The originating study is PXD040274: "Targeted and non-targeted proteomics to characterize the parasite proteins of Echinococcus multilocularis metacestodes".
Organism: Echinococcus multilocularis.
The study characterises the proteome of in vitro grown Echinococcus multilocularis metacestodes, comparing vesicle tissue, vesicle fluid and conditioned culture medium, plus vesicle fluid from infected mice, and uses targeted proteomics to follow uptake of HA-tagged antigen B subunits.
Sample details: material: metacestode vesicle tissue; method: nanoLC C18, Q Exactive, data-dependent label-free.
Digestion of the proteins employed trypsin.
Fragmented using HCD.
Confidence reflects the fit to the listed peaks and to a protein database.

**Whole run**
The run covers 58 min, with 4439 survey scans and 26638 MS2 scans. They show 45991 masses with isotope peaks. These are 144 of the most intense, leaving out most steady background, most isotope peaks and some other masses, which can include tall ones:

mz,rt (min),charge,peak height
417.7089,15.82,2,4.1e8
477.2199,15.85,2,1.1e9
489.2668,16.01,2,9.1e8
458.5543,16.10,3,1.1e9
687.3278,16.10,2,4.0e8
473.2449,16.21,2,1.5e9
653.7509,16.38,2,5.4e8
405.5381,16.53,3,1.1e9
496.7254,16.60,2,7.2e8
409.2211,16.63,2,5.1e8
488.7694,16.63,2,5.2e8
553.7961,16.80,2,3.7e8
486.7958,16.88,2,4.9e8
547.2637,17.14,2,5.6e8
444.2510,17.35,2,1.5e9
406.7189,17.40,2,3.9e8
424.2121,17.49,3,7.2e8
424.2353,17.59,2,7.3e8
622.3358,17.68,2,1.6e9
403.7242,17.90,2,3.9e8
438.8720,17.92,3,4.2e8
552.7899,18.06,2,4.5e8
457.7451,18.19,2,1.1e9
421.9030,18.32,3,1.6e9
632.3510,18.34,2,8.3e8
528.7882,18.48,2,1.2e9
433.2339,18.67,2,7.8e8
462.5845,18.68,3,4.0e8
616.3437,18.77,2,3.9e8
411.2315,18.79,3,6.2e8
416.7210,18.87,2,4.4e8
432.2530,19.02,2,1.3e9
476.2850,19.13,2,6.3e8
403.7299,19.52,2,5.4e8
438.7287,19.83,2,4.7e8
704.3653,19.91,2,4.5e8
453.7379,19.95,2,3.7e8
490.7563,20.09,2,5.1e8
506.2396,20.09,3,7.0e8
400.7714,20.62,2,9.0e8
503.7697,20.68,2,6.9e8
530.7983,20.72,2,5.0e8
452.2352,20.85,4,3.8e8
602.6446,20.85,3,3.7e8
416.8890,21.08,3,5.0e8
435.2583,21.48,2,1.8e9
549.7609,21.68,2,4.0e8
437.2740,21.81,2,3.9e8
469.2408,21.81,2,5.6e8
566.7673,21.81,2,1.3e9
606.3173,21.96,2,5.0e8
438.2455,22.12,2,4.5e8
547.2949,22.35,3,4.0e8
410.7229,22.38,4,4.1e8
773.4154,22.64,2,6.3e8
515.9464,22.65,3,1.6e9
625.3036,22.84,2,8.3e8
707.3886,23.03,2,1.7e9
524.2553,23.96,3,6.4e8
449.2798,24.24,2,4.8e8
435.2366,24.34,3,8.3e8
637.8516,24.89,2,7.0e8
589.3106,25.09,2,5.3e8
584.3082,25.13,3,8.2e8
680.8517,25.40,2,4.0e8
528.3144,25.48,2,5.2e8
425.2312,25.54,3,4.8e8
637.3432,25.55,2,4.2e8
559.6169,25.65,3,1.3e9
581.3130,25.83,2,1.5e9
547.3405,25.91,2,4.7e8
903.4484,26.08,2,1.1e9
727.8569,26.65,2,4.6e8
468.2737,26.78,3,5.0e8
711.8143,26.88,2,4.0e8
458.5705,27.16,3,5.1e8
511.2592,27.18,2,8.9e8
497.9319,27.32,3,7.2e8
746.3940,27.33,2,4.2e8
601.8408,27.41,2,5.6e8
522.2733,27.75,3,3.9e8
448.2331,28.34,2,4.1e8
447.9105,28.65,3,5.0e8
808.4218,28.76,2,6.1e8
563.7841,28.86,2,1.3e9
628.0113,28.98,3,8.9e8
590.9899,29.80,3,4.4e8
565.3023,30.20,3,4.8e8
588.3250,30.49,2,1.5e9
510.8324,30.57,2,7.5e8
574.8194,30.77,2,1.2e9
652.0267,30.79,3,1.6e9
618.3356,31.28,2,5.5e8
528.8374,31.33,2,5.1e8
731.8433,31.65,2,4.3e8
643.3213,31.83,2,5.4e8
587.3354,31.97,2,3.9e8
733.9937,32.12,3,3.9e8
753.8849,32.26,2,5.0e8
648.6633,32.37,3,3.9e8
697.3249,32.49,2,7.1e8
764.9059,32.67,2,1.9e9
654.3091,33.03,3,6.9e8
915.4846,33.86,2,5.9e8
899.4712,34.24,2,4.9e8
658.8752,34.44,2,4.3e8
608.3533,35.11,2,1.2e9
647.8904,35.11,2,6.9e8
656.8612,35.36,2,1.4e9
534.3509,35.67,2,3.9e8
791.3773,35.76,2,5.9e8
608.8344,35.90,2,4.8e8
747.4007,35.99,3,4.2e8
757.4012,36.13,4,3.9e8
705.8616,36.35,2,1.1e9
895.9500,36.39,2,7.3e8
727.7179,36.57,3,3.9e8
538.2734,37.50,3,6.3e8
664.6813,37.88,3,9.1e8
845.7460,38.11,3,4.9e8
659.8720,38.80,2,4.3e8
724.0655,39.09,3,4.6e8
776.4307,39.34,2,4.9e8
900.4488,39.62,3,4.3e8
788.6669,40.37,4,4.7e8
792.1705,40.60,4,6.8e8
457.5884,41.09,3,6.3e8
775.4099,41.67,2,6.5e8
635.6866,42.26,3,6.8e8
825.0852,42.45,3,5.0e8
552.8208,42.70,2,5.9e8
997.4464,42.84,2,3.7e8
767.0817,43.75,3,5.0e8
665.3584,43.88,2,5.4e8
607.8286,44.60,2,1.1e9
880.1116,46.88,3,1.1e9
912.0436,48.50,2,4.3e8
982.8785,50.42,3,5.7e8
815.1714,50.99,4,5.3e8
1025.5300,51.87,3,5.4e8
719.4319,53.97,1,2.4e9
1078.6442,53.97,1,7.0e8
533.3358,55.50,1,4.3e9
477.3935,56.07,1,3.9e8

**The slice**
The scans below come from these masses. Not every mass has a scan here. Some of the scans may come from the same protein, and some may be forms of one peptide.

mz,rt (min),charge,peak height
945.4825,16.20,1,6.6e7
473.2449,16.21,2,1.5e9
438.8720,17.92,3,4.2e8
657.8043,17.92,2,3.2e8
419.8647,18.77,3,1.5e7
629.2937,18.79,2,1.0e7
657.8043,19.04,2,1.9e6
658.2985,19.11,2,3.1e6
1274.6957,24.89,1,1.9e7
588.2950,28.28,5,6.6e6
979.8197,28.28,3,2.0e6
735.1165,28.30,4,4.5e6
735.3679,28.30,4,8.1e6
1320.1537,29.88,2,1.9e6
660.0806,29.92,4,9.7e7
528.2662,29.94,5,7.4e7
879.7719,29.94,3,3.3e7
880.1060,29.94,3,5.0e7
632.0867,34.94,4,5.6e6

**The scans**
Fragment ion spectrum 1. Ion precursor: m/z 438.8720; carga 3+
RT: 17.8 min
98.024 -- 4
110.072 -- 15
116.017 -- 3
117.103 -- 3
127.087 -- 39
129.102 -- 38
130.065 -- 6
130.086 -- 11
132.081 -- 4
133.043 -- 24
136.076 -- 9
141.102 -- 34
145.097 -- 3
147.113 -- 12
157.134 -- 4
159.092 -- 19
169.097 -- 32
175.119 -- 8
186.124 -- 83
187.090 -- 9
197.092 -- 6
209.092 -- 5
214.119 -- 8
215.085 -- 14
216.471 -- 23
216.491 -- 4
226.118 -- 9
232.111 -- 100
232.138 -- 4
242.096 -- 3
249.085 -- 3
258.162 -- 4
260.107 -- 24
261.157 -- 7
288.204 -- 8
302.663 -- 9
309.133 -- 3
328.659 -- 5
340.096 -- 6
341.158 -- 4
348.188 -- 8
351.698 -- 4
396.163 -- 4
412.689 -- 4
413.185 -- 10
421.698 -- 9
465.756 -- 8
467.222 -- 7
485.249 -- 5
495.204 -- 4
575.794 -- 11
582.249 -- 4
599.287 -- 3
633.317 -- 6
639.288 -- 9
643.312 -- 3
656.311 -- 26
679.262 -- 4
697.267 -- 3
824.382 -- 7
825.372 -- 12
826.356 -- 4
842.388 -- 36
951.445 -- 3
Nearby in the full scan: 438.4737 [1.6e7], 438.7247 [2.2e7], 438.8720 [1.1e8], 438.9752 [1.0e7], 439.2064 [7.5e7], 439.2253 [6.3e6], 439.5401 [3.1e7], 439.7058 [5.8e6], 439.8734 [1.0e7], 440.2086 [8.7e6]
Annotation: 186.124: a2; 129.102: y1-18; 842.388: y7; 656.311: y6; 133.043: C(cam) immonium; 159.092: W immonium; 110.072: H immonium; 147.113: y1; 825.372: y7-17; 130.086: y1-17; 413.185: y7-17^2; 421.698: y7^2; 639.288: y6-17; 348.188: y3; 214.119: b2; 261.157: y2; 824.382: y7-18; 197.092: b2-17; 485.249: y4; 328.659: y6^2; 396.163: internal-GNHS; 412.689: y7-18^2; 599.287: y5; 309.133: internal-GNH
First choice: NVC[+57.0215]VWGNHSNK (0.99)
Source protein: Malate dehydrogenase, cytoplasmic (EmuJ_000417100, A0A068Y451)

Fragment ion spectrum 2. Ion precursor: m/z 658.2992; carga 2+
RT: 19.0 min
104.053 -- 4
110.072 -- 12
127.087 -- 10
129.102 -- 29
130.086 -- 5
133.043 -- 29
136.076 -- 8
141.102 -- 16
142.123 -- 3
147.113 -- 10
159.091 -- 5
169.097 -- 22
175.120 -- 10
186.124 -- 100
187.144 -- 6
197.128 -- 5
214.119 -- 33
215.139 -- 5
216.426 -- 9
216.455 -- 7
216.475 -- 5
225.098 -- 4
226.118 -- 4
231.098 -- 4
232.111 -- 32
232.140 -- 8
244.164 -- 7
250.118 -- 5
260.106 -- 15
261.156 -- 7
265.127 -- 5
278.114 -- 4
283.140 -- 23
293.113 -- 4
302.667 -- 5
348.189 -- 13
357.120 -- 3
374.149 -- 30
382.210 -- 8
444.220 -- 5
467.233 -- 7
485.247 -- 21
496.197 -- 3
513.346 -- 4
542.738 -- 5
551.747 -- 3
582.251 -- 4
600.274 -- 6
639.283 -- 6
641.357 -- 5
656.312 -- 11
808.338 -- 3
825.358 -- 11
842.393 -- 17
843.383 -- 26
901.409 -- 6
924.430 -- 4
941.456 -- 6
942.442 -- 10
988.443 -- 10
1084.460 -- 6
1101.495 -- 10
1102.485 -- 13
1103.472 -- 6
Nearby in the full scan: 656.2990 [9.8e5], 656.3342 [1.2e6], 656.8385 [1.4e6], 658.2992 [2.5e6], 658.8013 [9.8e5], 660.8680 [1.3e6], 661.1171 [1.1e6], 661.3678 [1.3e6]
Against scan 1, the neutral mass is about 0.99 Da heavier. Recurring here: scan 1's b2, y1, y2, y3 and y4. Shifted by that mass: scan 1's y5 to 600.274, y7 to 843.383.
Annotation: 186.124: a2; 214.119: b2; 232.111: internal-VC[+57.0215]-28; 374.149: b3; 133.043: C(cam) immonium; 129.102: y1-18; 843.383: y7; 485.247: y4; 260.106: internal-VC[+57.0215]; 1102.485: y9; 348.189: y3; 110.072: H immonium; 825.358: y7-18; 942.442: y8; 147.113: y1; 261.156: y2; 467.233: y4-18; 1084.460: y9-18; 639.283: y6-18; 600.274: y5; 130.086: y1-17; 159.091: W immonium; 542.738: y9-18^2; 225.098: internal-HS; 924.430: y8-18; 496.197: internal-WGN[+0.9840]H; 357.120: b3-17
First choice: NVC[+57.0215]VWGN[+0.9840]HSNK (0.60); NVC[+57.0215]VWGNHSNK as its M+1 isotope (0.25); none of these (0.15)
Source protein: Malate dehydrogenase, cytoplasmic (EmuJ_000417100, A0A068Y451)

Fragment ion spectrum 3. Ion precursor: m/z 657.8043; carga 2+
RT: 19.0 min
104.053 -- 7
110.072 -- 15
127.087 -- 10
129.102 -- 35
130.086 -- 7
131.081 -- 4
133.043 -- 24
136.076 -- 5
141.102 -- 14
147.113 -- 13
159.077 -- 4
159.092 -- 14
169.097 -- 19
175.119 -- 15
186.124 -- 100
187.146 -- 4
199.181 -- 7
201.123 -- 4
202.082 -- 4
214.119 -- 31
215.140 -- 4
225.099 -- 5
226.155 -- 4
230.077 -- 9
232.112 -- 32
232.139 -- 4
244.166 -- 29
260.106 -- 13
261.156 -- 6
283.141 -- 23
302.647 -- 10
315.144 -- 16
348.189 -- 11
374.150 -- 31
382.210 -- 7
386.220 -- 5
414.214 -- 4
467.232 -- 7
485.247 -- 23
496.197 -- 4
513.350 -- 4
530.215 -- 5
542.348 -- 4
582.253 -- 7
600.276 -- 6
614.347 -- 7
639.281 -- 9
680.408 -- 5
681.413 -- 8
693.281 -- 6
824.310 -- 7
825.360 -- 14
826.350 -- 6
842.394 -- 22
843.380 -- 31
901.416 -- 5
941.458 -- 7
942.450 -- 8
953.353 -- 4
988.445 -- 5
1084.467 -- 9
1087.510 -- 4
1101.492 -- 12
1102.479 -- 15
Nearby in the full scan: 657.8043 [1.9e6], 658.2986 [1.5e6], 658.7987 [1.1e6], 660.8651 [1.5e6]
Same neutral mass as scan 1, in a different charge state. Shared peaks include scan 1's b2, y1, y2, y3, y4 and y7.
Annotation: 186.124: a2; 129.102: y1-18; 232.112: internal-VC[+57.0215]-28; 214.119: b2; 374.150: b3; 133.043: C(cam) immonium; 485.247: y4; 842.394: y7; 110.072: H immonium; 159.092: W immonium; 825.360: y7-17; 260.106: internal-VC[+57.0215]; 147.113: y1; 1101.492: y9; 348.189: y3; 1084.467: y9-17; 639.281: y6-17; 130.086: y1-17; 467.232: y4-18; 941.458: y8; 261.156: y2; 225.099: internal-HS; 202.082: internal-SN
First choice: NVC[+57.0215]VWGNHSNK (0.99)
Source protein: Malate dehydrogenase, cytoplasmic (EmuJ_000417100, A0A068Y451)

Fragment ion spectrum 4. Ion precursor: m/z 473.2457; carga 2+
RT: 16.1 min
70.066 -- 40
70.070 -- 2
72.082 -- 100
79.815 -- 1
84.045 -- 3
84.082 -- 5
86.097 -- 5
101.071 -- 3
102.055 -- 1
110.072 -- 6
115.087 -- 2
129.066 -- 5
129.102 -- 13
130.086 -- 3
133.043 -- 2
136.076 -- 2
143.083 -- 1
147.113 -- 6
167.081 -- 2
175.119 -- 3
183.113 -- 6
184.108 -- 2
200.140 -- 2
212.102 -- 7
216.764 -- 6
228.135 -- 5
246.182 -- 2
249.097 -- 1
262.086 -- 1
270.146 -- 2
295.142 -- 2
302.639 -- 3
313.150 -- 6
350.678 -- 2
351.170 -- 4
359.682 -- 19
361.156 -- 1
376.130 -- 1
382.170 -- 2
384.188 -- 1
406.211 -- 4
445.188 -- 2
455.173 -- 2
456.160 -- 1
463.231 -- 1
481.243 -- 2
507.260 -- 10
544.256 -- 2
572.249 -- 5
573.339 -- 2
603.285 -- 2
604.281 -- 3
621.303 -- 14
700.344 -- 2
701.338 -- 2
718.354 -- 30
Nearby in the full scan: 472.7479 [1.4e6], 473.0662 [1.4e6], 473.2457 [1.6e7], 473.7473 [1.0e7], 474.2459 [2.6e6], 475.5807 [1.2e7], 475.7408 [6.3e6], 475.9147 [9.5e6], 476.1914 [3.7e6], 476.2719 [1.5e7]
Annotation: 72.082: V immonium; 70.066: P immonium; 718.354: y6; 359.682: y6^2; 621.303: y5; 129.102: y1-18; 507.260: y4; 212.102: internal-PN; 147.113: y1; 313.150: internal-PNT; 129.066: b2; 228.135: b3; 84.082: K-17 immonium; 572.249: internal-PNTC[+57.0215]V; 406.211: y3; 351.170: y6-17^2; 302.639: y5-17^2; 130.086: y1-17; 101.071: a2; 604.281: y5-17; 246.182: y2; 700.344: y6-18; 133.043: C(cam) immonium; 200.140: a3; 184.108: internal-PN-28; 295.142: internal-PNT-18; 350.678: y6-18^2; 262.086: internal-TC[+57.0215]; 361.156: internal-TC[+57.0215]V; 376.130: internal-NTC[+57.0215]
First choice: AGVPNTC[+57.0215]VK (0.99)
Source protein: Malate dehydrogenase, cytoplasmic (EmuJ_000417100, A0A068Y451)

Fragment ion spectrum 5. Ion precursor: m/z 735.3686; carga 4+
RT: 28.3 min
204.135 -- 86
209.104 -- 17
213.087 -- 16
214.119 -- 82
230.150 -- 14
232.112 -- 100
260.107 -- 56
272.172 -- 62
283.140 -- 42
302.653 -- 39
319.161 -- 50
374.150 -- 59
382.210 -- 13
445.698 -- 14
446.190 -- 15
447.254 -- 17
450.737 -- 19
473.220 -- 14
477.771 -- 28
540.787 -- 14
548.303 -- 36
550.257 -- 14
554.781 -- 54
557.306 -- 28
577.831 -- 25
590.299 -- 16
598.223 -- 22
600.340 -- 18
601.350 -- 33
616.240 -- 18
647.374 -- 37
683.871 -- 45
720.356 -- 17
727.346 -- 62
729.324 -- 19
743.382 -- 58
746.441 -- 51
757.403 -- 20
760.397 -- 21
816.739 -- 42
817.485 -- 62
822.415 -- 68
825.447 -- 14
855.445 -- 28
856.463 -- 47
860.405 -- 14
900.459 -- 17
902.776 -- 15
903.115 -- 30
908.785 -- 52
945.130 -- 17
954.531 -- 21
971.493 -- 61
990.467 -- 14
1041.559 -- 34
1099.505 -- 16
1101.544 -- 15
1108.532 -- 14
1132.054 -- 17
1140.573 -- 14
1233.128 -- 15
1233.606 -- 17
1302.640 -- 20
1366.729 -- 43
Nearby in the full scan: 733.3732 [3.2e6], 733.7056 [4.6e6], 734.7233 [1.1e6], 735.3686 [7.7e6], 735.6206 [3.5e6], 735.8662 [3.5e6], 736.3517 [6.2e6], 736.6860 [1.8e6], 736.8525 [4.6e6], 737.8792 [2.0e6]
Annotation: 232.112: internal-VC[+57.0215]-28; 204.135: y2; 214.119: b2; 822.415: y22^3; 817.485: y8; 374.150: b3; 260.107: internal-VC[+57.0215]; 908.785: y24^3; 746.441: y7; 319.161: y3; 683.871: y13^2; 1366.729: y13; 647.374: y6; 548.303: y5; 1041.559: y10; 855.445: y23^3; 477.771: y9^2; 577.831: y11^2; 760.397: y21^3; 954.531: y9; 757.403: y14^2; 209.104: internal-HA; 447.254: y4; 213.087: internal-PD; 1233.128: y22^2; 230.150: internal-TK; 473.220: b4
First choice: NVC[+57.0215]VWGNHSNKQFPDLSHAVVTKDGK as its M+1 isotope (0.90); NVC[+57.0215]VWGN[+0.9840]HSNKQFPDLSHAVVTKDGK (0.05)
Source protein: Malate dehydrogenase, cytoplasmic (EmuJ_000417100, A0A068Y451)

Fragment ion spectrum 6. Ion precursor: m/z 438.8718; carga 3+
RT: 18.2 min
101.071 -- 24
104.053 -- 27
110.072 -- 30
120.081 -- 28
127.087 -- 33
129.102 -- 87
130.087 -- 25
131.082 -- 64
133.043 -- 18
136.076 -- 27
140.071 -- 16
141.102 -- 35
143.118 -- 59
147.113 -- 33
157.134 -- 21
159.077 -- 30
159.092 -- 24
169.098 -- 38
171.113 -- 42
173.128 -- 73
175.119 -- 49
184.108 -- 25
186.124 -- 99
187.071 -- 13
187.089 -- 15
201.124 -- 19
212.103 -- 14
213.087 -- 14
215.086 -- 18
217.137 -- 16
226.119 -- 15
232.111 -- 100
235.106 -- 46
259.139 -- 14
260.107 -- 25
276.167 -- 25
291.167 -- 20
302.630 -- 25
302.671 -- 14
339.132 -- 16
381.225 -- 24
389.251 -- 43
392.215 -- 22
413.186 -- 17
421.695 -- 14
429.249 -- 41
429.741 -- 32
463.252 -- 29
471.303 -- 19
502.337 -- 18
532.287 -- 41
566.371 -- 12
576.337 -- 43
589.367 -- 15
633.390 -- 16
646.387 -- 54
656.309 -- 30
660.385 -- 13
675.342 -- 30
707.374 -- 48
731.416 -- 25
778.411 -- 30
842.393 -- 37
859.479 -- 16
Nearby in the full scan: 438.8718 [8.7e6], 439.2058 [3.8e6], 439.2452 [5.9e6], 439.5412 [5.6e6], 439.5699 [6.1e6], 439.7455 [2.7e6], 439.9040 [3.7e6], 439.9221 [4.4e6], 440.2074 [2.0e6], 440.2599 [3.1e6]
Same precursor as scan 1 and at about the same time. Recurring here: scan 1's y1, y6 and y7.
Annotation: 186.124: a2; 129.102: y1-18; 131.082: y2^2; 842.393: y7; 147.113: y1; 110.072: H immonium; 656.309: y6; 130.087: y1-17; 159.092: W immonium; 133.043: C(cam) immonium; 413.186: y7-17^2
First choice: NVC[+57.0215]VWGNHSNK (0.90)
Source protein: Malate dehydrogenase, cytoplasmic (EmuJ_000417100, A0A068Y451)

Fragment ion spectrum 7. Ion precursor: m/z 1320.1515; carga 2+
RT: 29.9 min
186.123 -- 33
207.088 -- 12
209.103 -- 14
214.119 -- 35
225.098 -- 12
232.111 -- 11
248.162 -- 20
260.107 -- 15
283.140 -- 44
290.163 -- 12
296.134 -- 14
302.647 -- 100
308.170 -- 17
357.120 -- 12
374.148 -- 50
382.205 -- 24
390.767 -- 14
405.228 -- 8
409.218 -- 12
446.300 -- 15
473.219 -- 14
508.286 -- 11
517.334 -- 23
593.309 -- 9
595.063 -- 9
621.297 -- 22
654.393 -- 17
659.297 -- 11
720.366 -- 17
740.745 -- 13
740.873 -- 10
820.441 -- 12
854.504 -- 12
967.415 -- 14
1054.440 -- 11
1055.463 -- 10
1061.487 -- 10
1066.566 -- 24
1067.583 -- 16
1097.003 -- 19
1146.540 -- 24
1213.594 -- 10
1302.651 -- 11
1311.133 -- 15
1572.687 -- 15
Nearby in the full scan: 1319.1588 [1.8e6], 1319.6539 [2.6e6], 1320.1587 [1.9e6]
Annotation: 374.148: b3; 214.119: b2; 186.123: a2; 1146.540: b20^2; 517.334: y5; 621.297: internal-PDLSHA; 248.162: y2; 1097.003: b19^2; 308.170: internal-HAV; 654.393: y6; 1311.133: p-17^2; 260.107: internal-VC[+57.0215]; 1572.687: b13; 446.300: y4; 967.415: b8; 473.219: b4; 296.134: internal-SHA; 209.103: internal-HA; 207.088: internal-HS-18; 854.504: y8; 225.098: internal-HS; 409.218: internal-LSHA; 357.120: b3-17; 232.111: internal-VC[+57.0215]-28; 659.297: b5; 1054.440: b9; 1061.487: b18^2
First choice: NVC[+57.0215]VWGNHSN[+0.9840]KQFPDLSHAVVTK as its M+1 isotope (0.50); NVC[+57.0215]VWGNHSNKQ[+0.9840]FPDLSHAVVTK as its M+1 isotope (0.25); NVC[+57.0215]VWGN[+0.9840]HSNKQFPDLSHAVVTK as its M+1 isotope (0.10)
Source protein: Malate dehydrogenase, cytoplasmic (EmuJ_000417100, A0A068Y451)

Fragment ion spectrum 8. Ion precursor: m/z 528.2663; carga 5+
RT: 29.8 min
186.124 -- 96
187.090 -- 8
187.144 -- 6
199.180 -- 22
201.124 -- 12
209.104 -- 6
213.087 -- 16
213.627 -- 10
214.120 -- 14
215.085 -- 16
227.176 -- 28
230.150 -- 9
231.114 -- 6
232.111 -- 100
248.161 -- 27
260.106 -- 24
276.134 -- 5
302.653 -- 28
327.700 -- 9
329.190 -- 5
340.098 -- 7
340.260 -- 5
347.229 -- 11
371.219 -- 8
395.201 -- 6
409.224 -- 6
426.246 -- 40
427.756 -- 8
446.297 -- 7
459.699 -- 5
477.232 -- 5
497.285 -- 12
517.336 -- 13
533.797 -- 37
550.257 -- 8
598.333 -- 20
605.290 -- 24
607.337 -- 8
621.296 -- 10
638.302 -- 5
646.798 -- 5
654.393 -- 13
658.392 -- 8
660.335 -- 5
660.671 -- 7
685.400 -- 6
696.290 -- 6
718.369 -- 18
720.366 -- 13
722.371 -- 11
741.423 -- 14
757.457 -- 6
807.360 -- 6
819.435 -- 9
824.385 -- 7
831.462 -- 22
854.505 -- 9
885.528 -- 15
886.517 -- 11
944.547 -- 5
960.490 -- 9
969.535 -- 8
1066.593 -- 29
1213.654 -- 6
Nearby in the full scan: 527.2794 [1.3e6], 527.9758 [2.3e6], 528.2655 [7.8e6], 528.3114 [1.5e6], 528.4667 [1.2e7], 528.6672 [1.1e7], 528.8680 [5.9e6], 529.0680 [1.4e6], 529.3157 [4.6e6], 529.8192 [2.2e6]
Annotation: 186.124: a2; 533.797: y10^2; 1066.593: y10; 248.161: y2; 598.333: y11-18^2; 214.120: b2; 741.423: y7; 654.393: y6; 517.336: y5; 347.229: y3; 722.371: y19^3; 621.296: internal-PDLSHA; 854.505: y8; 327.700: y6^2; 230.150: y2-18; 607.337: y11^2; 969.535: y9; 427.756: y8^2; 371.219: y7^2; 660.671: y18^3+i; 446.297: y4; 1213.654: y11; 395.201: internal-SHAV; 660.335: y18^3
First choice: NVC[+57.0215]VWGNHSNKQFPDLSHAVVTK (0.99)
Source protein: Malate dehydrogenase, cytoplasmic (EmuJ_000417100, A0A068Y451)

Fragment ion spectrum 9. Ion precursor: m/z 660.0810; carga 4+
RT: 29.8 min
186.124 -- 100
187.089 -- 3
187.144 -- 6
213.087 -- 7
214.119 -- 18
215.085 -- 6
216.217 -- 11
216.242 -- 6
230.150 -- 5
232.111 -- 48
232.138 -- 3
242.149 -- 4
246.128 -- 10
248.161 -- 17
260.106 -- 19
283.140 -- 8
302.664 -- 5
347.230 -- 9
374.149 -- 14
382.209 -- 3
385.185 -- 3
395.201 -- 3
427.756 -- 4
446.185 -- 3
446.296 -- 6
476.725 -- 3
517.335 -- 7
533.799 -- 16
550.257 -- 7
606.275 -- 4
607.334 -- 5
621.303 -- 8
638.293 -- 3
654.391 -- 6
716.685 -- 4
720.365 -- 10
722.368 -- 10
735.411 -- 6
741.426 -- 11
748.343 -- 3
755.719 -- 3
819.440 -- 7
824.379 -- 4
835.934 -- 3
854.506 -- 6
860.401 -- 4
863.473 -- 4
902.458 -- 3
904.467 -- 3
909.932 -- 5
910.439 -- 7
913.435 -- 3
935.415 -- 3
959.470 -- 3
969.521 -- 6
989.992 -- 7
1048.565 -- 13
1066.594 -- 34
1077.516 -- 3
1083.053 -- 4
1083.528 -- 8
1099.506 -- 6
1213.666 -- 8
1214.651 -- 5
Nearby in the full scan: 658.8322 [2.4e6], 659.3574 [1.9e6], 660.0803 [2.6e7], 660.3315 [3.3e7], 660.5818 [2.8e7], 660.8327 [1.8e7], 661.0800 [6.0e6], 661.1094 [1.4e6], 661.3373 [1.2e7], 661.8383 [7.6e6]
Same neutral mass as scan 8, in a different charge state and at about the same time. Shared peaks include scan 8's y8, y8^2, y9, y10, y10^2, y11, y11^2 and y19^3.
Annotation: 186.124: a2; 232.111: internal-VC[+57.0215]-28; 1066.594: y10; 260.106: internal-VC[+57.0215]; 214.119: b2; 248.161: y2; 533.799: y10^2; 374.149: b3; 1048.565: y10-18; 741.426: y7; 722.368: y19^3; 347.230: y3; 621.303: internal-PDLSHA; 1213.666: y11; 517.335: y5; 213.087: internal-PD; 989.992: y18^2; 854.506: y8; 735.411: y13^2; 654.391: y6; 969.521: y9; 446.296: y4; 607.334: y11^2; 230.150: y2-18; 427.756: y8^2; 1083.053: y19^2; 446.185: internal-C[+57.0215]VW; 904.467: y16^2; 835.934: y15^2; 395.201: internal-SHAV
First choice: NVC[+57.0215]VWGNHSNKQFPDLSHAVVTK (0.99)
Source protein: Malate dehydrogenase, cytoplasmic (EmuJ_000417100, A0A068Y451)

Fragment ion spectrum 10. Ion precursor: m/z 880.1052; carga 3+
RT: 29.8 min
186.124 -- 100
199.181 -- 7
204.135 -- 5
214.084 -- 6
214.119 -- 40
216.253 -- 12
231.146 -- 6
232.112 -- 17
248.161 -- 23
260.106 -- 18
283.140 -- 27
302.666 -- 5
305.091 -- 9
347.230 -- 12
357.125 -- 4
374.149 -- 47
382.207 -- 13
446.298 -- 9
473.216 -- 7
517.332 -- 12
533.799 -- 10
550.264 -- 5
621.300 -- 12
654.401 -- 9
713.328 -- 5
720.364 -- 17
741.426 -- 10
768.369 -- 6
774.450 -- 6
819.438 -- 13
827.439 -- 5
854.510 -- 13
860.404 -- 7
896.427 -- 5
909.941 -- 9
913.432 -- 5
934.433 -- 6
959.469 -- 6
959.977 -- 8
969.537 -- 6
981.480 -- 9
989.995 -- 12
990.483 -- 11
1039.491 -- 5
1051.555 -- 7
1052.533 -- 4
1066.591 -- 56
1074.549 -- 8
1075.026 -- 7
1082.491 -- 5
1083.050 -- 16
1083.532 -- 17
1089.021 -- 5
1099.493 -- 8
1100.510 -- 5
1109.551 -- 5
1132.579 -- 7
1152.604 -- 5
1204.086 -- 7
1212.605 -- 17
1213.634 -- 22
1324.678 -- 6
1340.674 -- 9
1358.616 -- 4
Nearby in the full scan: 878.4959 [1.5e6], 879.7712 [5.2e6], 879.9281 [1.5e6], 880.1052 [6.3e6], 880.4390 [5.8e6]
Annotation: 186.124: a2; 1066.591: y10; 374.149: b3; 214.119: b2; 248.161: y2; 260.106: internal-VC[+57.0215]; 232.112: internal-VC[+57.0215]-28; 1212.605: y21^2; 1083.050: y19^2; 854.510: y8; 621.300: internal-PDLSHA; 517.332: y5; 347.230: y3; 533.799: y10^2; 741.426: y7; 446.298: y4; 1132.579: y20^2; 473.216: b4; 1204.086: y21-17^2; 969.537: y9; 550.264: internal-PDLSH; 827.439: y15-17^2; 357.125: b3-17
First choice: NVC[+57.0215]VWGNHSNKQFPDLSHAVVTK as its M+1 isotope (0.99)
Source protein: Malate dehydrogenase, cytoplasmic (EmuJ_000417100, A0A068Y451)

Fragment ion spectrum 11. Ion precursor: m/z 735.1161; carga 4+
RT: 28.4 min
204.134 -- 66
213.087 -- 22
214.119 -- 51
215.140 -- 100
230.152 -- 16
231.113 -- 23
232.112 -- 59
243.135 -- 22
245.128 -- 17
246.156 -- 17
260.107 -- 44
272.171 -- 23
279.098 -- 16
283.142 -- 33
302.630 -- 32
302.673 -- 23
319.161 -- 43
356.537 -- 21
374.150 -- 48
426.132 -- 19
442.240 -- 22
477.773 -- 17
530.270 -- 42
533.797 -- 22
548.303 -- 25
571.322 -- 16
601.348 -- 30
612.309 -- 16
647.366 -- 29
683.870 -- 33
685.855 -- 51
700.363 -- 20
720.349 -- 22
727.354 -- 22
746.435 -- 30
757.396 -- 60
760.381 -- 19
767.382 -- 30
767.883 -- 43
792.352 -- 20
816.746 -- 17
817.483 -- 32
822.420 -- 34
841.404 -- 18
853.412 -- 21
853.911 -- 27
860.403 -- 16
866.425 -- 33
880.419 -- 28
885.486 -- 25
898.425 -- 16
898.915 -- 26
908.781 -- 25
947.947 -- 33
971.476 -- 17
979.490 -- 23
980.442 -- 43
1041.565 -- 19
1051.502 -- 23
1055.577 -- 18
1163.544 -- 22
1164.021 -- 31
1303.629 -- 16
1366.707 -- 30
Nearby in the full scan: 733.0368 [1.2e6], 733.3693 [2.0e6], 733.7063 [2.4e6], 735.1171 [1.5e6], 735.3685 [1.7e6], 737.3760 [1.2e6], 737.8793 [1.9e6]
Against scan 8, this peptide measures about 300.14 Da heavier. Recurring here: that scan's b2. Moved by the same mass, divided by the ion's charge: that scan's y2 to 548.303 (y5 here), y3 to 647.366 (y6 here), y4 to 746.435 (y7 here), y5 to 817.483 (y8 here), y6^2 to 477.773 (y9^2 here).
Annotation: 204.134: y2; 757.396: y14^2; 214.119: b2; 374.150: b3; 319.161: y3; 822.420: y22^3; 683.870: y13^2; 817.483: y8; 746.435: y7; 1366.707: y13; 647.366: y6; 885.486: y16^2; 548.303: y5; 908.781: y24^3; 1041.565: y10; 760.381: y21^3; 477.773: y9^2
First choice: NVC[+57.0215]VWGNHSNKQFPDLSHAVVTKDGK (0.99)
Source protein: Malate dehydrogenase, cytoplasmic (EmuJ_000417100, A0A068Y451)

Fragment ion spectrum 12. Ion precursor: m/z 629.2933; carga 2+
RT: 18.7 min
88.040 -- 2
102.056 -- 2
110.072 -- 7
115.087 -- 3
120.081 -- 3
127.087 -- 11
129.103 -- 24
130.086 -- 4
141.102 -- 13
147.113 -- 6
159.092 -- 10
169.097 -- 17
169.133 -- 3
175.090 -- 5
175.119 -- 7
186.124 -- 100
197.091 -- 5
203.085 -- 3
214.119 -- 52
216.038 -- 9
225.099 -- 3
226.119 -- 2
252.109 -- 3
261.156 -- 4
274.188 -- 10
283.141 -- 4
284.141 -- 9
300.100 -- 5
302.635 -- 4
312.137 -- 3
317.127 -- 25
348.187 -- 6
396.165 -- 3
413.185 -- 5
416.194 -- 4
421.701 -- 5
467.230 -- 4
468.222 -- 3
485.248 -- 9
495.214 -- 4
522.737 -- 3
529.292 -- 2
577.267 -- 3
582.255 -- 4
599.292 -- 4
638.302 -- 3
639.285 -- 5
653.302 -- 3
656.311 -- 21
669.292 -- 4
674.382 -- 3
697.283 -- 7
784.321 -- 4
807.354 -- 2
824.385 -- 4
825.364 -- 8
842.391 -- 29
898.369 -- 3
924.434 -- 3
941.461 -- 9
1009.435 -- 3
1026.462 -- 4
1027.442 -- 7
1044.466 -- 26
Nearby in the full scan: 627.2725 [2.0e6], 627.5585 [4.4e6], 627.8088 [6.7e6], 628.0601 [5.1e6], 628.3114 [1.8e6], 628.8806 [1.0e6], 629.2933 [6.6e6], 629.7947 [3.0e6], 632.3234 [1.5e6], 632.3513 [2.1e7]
Compared with scan 6, the neutral mass is about 57.02 Da lighter. Shared peaks include scan 6's y1, y6 and y7.
Annotation: 186.124: a2; 214.119: b2; 842.391: y7; 1044.466: y9; 317.127: b3; 129.103: y1-18; 656.311: y6; 159.092: W immonium; 485.248: y4; 941.461: y8; 825.364: y7-17; 1027.442: y9-17; 110.072: H immonium; 147.113: y1; 348.187: y3; 300.100: b3-17; 413.185: y7-17^2; 639.285: y6-17; 197.091: b2-17; 175.090: internal-VC-28; 421.701: y7^2; 416.194: b4; 824.385: y7-18; 130.086: y1-17; 1026.462: y9-18; 599.292: y5; 261.156: y2; 495.214: internal-WGNH; 924.434: y8-17; 638.302: y6-18; 468.222: y4-17; 225.099: internal-HS; 396.165: internal-GNHS; 203.085: internal-VC; 252.109: internal-NH; 522.737: y9^2
First choice: NVCVWGNHSNK (0.99)
Source protein: Malate dehydrogenase, cytoplasmic (EmuJ_000417100, A0A068Y451)

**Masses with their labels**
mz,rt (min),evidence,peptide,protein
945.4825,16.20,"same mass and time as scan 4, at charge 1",AGVPNTC[+57.0215]VK,"Malate dehydrogenase, cytoplasmic (A0A068Y451)"
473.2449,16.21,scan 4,AGVPNTC[+57.0215]VK,"Malate dehydrogenase, cytoplasmic (A0A068Y451)"
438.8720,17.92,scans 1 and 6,NVC[+57.0215]VWGNHSNK,"Malate dehydrogenase, cytoplasmic (A0A068Y451)"
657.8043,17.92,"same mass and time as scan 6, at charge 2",NVC[+57.0215]VWGNHSNK,"Malate dehydrogenase, cytoplasmic (A0A068Y451)"
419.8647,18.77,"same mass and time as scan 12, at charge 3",NVCVWGNHSNK,"Malate dehydrogenase, cytoplasmic (A0A068Y451)"
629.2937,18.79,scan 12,NVCVWGNHSNK,"Malate dehydrogenase, cytoplasmic (A0A068Y451)"
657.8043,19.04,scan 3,NVC[+57.0215]VWGNHSNK,"Malate dehydrogenase, cytoplasmic (A0A068Y451)"
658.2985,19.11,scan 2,NVC[+57.0215]VWGN[+0.9840]HSNK (uncertain),"Malate dehydrogenase, cytoplasmic (A0A068Y451)"
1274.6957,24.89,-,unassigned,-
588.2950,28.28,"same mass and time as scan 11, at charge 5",NVC[+57.0215]VWGNHSNKQFPDLSHAVVTKDGK,"Malate dehydrogenase, cytoplasmic (A0A068Y451)"
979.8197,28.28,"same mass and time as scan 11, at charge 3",NVC[+57.0215]VWGNHSNKQFPDLSHAVVTKDGK,"Malate dehydrogenase, cytoplasmic (A0A068Y451)"
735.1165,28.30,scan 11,NVC[+57.0215]VWGNHSNKQFPDLSHAVVTKDGK,"Malate dehydrogenase, cytoplasmic (A0A068Y451)"
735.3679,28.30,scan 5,NVC[+57.0215]VWGNHSNKQFPDLSHAVVTKDGK as its M+1 isotope,"Malate dehydrogenase, cytoplasmic (A0A068Y451)"
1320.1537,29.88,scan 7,NVC[+57.0215]VWGNHSN[+0.9840]KQFPDLSHAVVTK as its M+1 isotope (uncertain),"Malate dehydrogenase, cytoplasmic (A0A068Y451)"
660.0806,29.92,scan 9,NVC[+57.0215]VWGNHSNKQFPDLSHAVVTK,"Malate dehydrogenase, cytoplasmic (A0A068Y451)"
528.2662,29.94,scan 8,NVC[+57.0215]VWGNHSNKQFPDLSHAVVTK,"Malate dehydrogenase, cytoplasmic (A0A068Y451)"
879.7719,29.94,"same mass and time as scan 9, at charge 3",NVC[+57.0215]VWGNHSNKQFPDLSHAVVTK,"Malate dehydrogenase, cytoplasmic (A0A068Y451)"
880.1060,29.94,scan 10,NVC[+57.0215]VWGNHSNKQFPDLSHAVVTK as its M+1 isotope,"Malate dehydrogenase, cytoplasmic (A0A068Y451)"
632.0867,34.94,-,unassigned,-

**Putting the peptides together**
- Scans 1, 2, 3, 4, 5, 6, 7, 8, 9, 10, 11 and 12: 4 peptides of Malate dehydrogenase, cytoplasmic (EmuJ_000417100, A0A068Y451). These scans cover residues 171-205 of its 332 residues.